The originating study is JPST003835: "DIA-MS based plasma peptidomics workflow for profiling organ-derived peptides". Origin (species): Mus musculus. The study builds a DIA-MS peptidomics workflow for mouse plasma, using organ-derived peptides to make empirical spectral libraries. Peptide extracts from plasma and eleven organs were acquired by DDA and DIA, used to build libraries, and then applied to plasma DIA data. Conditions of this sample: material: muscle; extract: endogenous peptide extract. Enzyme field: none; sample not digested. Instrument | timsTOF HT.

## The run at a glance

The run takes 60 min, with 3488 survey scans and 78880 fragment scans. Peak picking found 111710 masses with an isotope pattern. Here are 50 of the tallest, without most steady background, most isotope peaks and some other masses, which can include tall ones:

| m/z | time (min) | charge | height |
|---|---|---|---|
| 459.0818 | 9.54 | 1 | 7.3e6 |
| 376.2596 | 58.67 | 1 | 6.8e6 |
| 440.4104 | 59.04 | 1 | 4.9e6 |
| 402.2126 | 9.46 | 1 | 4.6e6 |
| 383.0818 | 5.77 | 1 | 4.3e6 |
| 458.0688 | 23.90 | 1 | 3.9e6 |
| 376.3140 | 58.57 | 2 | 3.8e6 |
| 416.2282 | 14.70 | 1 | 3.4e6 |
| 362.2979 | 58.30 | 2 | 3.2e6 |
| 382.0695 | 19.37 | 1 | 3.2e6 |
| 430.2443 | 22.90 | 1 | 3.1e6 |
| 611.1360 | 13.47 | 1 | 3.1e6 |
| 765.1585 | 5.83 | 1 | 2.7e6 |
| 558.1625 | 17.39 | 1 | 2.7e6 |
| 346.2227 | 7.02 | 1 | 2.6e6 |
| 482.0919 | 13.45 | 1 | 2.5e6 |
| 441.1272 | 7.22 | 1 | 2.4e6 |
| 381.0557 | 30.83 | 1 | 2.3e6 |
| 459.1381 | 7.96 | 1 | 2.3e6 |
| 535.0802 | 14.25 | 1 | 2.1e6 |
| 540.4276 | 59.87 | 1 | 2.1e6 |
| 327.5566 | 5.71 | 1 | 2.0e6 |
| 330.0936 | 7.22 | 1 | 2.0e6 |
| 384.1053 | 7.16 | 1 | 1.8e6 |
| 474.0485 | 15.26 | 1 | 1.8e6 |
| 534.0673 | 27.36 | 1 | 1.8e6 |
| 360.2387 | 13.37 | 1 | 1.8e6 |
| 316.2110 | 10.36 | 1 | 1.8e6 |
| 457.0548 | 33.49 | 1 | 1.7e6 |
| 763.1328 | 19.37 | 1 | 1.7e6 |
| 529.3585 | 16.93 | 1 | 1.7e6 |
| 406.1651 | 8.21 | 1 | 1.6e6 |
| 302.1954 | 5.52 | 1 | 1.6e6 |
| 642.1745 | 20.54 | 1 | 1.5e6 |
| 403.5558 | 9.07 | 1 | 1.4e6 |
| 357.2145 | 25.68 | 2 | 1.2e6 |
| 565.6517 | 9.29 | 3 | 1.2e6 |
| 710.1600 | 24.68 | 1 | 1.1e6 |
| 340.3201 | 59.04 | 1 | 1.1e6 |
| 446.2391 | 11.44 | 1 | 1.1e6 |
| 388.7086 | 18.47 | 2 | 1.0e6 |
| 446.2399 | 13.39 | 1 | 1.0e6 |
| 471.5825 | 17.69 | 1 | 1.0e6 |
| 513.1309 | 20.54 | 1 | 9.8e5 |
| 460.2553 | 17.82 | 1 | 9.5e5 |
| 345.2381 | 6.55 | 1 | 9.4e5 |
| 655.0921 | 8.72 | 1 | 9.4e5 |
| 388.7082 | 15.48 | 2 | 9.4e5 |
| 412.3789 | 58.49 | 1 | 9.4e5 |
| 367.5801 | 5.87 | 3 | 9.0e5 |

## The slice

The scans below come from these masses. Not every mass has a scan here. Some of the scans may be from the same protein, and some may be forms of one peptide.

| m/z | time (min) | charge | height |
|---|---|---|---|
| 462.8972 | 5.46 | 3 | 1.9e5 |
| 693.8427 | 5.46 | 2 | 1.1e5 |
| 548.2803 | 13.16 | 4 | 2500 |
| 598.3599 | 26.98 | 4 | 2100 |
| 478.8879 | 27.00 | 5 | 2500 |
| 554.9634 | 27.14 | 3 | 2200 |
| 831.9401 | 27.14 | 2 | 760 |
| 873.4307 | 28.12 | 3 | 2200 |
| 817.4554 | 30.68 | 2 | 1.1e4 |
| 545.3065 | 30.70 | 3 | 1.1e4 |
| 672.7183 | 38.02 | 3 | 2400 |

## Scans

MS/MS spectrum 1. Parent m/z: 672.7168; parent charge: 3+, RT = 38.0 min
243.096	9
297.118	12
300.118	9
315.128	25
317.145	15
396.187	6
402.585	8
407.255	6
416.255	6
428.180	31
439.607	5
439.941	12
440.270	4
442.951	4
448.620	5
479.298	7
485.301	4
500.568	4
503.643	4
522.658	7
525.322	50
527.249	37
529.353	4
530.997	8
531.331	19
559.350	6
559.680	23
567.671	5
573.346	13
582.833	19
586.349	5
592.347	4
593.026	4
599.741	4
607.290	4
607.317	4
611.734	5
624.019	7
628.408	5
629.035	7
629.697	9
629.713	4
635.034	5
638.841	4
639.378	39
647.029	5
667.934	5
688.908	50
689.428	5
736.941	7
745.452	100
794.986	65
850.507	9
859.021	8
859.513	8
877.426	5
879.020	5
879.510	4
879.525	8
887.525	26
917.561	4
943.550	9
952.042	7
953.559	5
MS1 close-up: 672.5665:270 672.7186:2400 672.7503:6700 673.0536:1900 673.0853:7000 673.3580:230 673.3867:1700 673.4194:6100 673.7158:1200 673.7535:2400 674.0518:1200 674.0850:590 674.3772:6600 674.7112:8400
Peptide: (ac)-AEGQVLVLDGRGHLLGRLA (near certain, 99%)
Ions assigned: 416.255 y4, 529.353 y5, 525.322 y10++, 582.833 y11++, 639.378 y12++, 688.908 y13++, 745.452 y14++, 794.986 y15++, 859.021 y16++, 887.525 y17++, 952.042 y18++, 635.034 y18+++, 243.096 b2, 300.118 b3, 428.180 b4, 527.249 b5, 736.941 y14-NH3++, 850.507 y16-NH3++, 879.020 y17-NH3++, 943.550 y18-NH3++, 297.118 internal EGQ-H2O, 315.128 internal EGQ, 879.525 y17-NH3++ isotope

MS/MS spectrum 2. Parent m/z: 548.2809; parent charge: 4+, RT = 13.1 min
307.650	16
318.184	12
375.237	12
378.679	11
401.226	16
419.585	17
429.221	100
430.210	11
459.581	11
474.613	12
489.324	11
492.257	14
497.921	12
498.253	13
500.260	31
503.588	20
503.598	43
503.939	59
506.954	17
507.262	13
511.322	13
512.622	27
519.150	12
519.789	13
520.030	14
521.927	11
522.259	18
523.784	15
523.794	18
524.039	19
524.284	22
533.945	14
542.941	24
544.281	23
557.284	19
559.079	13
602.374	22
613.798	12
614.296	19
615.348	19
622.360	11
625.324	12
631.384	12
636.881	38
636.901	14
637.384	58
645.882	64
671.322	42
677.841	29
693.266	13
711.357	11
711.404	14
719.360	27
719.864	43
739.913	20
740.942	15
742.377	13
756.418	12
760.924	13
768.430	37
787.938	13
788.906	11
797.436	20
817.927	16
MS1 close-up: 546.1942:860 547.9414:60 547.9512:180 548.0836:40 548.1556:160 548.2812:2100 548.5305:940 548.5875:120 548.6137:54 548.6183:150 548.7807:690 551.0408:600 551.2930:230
Peptide: TNQRNPRTPSAGWTFEKLS (toss-up, 60%)
Ions assigned: 788.906 y14++, 500.260 b4, 614.296 b5, 307.650 b5++, 711.357 b6, 524.284 b9-H2O++

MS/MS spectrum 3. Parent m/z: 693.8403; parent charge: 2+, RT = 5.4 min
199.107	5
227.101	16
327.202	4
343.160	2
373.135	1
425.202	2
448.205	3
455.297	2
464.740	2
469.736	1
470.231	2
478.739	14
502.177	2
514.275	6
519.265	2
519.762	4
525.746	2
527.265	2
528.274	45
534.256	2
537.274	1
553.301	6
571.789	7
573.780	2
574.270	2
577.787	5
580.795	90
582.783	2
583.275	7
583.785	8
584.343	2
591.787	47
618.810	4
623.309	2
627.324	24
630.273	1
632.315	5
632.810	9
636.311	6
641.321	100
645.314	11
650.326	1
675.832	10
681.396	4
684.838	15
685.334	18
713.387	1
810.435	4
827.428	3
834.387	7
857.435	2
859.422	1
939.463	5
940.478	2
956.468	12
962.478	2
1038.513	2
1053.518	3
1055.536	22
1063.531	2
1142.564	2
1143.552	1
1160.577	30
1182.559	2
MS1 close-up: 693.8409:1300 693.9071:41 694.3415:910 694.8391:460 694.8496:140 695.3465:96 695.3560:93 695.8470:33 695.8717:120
Peptide: PEPTKKEENEVS (near certain, 99%)
Ions assigned: 448.205 y4, 834.387 y7, 962.478 y8, 1063.531 y9, 1160.577 y10, 580.795 y10++, 645.314 y11++, 227.101 b2, 425.202 b4, 553.301 b5, 681.396 b6, 810.435 b7, 939.463 b8, 1053.518 b9, 527.265 b9++, 1182.559 b10, 591.787 b10++, 641.321 b11++, 1142.564 y10-H2O, 1143.552 y10-NH3, 571.789 y10-H2O++, 636.311 y11-H2O++, 582.783 b10-H2O++, 583.275 b10-NH3++, 632.315 b11-H2O++, 632.810 b11-NH3++, 199.107 a2, 684.838 precursor-H2O++, 685.334 precursor-NH3++, 327.202 internal PTK, 343.160 internal NEV, 373.135 internal EEN, 455.297 internal PTKK, 502.177 internal EENE, 584.343 internal PTKKE, 713.387 internal PTKKEE

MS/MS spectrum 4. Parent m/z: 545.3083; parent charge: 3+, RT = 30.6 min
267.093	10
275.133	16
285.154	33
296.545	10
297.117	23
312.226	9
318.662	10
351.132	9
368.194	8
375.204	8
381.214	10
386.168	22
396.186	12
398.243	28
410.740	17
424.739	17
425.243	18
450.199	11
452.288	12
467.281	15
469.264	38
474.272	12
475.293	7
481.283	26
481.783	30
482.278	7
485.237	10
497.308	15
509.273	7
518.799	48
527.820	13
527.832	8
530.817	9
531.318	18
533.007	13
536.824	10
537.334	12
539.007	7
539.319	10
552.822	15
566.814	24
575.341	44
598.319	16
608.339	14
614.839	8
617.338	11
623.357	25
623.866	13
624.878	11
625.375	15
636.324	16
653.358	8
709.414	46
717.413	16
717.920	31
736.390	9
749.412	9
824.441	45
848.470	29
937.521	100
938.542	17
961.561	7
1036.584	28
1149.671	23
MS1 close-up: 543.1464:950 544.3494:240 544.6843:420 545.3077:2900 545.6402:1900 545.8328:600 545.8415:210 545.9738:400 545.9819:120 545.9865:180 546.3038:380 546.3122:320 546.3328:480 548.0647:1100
Peptide: AEGQVLVLDGRGHLLG (very likely, 90%)
Ions assigned: 709.414 y7, 824.441 y8, 937.521 y9, 469.264 y9++, 1036.584 y10, 518.799 y10++, 1149.671 y11, 575.341 y11++, 624.878 y12++, 717.413 y14++, 386.168 b4, 485.237 b5, 598.319 b6, 285.154 internal GQV, 312.226 internal VLV, 398.243 internal GQVL, 625.375 y12++ isotope

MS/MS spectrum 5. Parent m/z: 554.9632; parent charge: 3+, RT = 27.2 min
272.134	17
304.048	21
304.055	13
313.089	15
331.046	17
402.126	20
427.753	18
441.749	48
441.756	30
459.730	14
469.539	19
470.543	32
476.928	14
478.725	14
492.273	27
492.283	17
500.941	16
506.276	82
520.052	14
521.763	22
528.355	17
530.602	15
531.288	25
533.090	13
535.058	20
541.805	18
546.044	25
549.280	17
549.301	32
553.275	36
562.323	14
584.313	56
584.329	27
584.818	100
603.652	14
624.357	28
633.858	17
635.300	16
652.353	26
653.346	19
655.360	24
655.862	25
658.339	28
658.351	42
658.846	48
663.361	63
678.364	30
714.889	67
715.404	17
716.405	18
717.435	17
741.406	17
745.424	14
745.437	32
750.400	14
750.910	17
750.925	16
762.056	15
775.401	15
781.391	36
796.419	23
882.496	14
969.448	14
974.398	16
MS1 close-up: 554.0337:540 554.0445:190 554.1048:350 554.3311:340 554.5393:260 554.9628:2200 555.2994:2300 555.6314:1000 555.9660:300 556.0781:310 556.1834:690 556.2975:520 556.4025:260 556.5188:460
Peptide: AYLGRLAHEVGWKY (near certain, 99%)
Ions assigned: 553.275 y4, 652.353 y5, 781.391 y6, 459.730 y7++, 658.351 y11++, 714.889 y12++, 476.928 y12+++, 796.419 y13++, 531.288 y13+++, 745.437 b7, 882.496 b8, 441.749 b8++, 506.276 b9++, 584.313 b11++, 741.406 b13++, 549.280 precursor-NH3+++

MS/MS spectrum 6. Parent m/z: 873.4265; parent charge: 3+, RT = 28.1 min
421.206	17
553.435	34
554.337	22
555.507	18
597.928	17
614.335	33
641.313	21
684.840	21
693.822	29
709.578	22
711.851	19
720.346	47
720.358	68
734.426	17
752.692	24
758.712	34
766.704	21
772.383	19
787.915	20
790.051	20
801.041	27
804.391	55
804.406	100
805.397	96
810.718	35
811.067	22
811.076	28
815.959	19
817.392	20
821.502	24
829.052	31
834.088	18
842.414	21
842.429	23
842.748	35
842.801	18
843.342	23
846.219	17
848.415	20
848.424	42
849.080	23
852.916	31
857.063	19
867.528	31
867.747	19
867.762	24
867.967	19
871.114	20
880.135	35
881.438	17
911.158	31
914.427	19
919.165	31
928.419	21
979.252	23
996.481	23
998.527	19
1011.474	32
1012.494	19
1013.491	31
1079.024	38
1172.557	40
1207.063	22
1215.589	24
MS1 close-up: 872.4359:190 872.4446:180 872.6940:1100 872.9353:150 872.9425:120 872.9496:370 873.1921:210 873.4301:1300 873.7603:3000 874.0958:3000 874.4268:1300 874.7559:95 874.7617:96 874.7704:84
Peptide: PEPTKKEENEVSAPAPPPEEWSLG (very likely, 90%)
Ions assigned: 914.427 y8, 1011.474 y9, 641.313 b11++, 684.840 b12++, 720.358 b13++, 804.406 b15++, 852.916 b16++, 1079.024 b20++, 1215.589 b22++, 711.851 b13-NH3++, 1207.063 b22-NH3++, 867.747 precursor-NH3+++, 421.206 internal PPPE

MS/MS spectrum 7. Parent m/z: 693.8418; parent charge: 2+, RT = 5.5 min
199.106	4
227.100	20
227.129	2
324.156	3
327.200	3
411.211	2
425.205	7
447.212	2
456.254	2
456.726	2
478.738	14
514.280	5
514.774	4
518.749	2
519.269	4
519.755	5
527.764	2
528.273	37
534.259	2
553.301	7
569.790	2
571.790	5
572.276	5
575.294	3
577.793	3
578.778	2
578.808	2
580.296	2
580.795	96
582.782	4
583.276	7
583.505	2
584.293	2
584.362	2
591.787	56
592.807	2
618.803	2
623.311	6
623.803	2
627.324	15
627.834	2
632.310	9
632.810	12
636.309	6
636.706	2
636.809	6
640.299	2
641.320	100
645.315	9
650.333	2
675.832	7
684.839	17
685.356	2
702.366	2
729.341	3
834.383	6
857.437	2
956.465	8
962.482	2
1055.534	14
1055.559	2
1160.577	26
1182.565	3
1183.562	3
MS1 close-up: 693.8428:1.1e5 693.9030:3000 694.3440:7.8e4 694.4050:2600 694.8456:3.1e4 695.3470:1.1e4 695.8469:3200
Same precursor as scan 3 and at about the same time. Recurring here: that scan's b10, b10++, b11++, y7, y8, y10, y10++ and y11++.
Peptide: PEPTKKEENEVS (near certain, 99%)
Ions assigned: 834.383 y7, 962.482 y8, 1160.577 y10, 580.795 y10++, 645.315 y11++, 227.100 b2, 324.156 b3, 425.205 b4, 553.301 b5, 1182.565 b10, 591.787 b10++, 641.320 b11++, 571.790 y10-H2O++, 572.276 y10-NH3++, 636.309 y11-H2O++, 636.809 y11-NH3++, 518.749 b9-NH3++, 582.782 b10-H2O++, 583.276 b10-NH3++, 632.310 b11-H2O++, 632.810 b11-NH3++, 199.106 a2, 684.839 precursor-H2O++, 327.200 internal PTK, 1183.562 b10 isotope

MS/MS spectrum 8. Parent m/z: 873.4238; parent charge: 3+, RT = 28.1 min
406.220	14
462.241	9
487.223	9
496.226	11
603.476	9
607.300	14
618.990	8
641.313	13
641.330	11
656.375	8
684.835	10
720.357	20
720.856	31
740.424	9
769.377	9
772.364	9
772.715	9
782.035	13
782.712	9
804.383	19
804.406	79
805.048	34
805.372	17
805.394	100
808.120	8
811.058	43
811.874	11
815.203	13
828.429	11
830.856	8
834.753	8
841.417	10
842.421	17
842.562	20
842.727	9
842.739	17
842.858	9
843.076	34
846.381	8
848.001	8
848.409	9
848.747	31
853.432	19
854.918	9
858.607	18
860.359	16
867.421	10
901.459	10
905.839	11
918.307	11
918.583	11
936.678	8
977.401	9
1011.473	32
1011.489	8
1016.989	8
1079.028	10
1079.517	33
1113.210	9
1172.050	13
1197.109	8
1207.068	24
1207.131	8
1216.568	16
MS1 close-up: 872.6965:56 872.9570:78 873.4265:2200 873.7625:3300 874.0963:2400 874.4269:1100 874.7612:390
The same precursor as scan 6 and at about the same time. The peaks in common include that scan's b11++, b12++, b13++, b15++, b20++ and y9.
Peptide: PEPTKKEENEVSAPAPPPEEWSLG (very likely, 90%)
Ions assigned: 462.241 y4, 1011.473 y9, 641.313 b11++, 684.835 b12++, 720.357 b13++, 804.406 b15++, 901.459 b17++, 1079.028 b20++, 1172.050 b21++, 1207.068 b22-NH3++, 867.421 precursor-H2O+++, 720.856 b13++ isotope

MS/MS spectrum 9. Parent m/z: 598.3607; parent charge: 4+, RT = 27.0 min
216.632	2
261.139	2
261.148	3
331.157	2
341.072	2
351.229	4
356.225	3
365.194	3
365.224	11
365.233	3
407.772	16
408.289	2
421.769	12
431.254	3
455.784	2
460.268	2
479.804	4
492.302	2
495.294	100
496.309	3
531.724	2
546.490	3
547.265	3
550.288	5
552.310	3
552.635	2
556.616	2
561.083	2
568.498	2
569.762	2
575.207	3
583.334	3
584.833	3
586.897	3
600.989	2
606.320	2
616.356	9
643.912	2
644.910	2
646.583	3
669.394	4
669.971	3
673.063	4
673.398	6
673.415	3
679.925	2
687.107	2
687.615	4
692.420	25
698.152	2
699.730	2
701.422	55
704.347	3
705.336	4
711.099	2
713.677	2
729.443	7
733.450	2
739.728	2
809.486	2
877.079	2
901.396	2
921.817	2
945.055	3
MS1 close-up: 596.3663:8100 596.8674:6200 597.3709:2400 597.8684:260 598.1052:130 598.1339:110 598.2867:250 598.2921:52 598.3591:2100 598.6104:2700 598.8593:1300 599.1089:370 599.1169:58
Peptide: AGVHVRIPKLSKDPRFSKILE (very likely, 90%)
Ions assigned: 261.148 y2, 495.294 y8++, 365.194 b4, 733.450 b7, 479.804 b9++, 643.912 b12++, 701.422 b13++, 945.055 b17++, 673.063 b18+++, 356.225 y3-H2O, 692.420 b13-H2O++, 492.302 internal VHVR, 616.356 internal PRFSK, 669.394 internal PKLSKD, 729.443 internal PRFSKI, 673.398 b18+++ isotope

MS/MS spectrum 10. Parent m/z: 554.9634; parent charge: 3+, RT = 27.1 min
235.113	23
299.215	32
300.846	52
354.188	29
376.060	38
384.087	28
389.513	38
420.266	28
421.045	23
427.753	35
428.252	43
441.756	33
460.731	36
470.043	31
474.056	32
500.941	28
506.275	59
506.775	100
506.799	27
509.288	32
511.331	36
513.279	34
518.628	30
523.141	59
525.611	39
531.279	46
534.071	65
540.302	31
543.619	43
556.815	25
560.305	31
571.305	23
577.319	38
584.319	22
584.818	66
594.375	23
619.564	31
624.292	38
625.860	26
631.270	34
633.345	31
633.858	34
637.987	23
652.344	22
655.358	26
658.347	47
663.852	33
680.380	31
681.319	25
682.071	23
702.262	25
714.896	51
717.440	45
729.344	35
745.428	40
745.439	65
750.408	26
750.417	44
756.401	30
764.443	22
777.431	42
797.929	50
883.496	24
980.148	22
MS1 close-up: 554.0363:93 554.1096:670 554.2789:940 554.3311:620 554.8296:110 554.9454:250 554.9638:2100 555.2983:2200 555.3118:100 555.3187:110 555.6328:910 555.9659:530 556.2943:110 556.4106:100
The same precursor as scan 5 and at about the same time. Recurring here: scan 5's b7, b8++, b9++, b11++, y5, y11++ and y12++.
Peptide: AYLGRLAHEVGWKY (very likely, 90%)
Ions assigned: 652.344 y5, 658.347 y11++, 714.896 y12++, 745.439 b7, 441.756 b8++, 506.275 b9++, 584.319 b11++, 717.440 a7

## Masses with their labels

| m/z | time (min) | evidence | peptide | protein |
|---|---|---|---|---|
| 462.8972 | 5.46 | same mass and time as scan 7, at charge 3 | PEPTKKEENEVS | Mybpc1 |
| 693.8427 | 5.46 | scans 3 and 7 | PEPTKKEENEVS | Mybpc1 |
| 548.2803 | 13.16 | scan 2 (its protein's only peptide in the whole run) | TNQRNPRTPSAGWTFEKLS (uncertain) | a, if the peptide is right (rests on one peptide) |
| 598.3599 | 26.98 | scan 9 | AGVHVRIPKLSKDPRFSKILE | Ckmt2 |
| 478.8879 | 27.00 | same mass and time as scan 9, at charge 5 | AGVHVRIPKLSKDPRFSKILE | Ckmt2 |
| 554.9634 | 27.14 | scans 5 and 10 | AYLGRLAHEVGWKY | Rpl13a |
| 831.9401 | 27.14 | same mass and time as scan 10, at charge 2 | AYLGRLAHEVGWKY | Rpl13a |
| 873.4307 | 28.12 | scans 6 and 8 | PEPTKKEENEVSAPAPPPEEWSLG | Mybpc1 |
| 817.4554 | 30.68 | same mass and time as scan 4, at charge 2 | AEGQVLVLDGRGHLLG | Rpl13a |
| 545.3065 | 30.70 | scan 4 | AEGQVLVLDGRGHLLG | Rpl13a |
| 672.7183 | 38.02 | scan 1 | (ac)-AEGQVLVLDGRGHLLGRLA | Rpl13a |

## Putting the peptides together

- Scans 1, 4, 5 and 10: 3 peptides of Large ribosomal subunit protein uL13 (Rpl13a, P19253). These scans cover residues 2-20 and 136-149 of its 203 residues.
- Scans 3, 6, 7 and 8: 2 peptides of Myosin-binding protein C, slow-type (Mybpc1, A0A571BEN1). These scans cover residues 2-25 of its 1139 residues.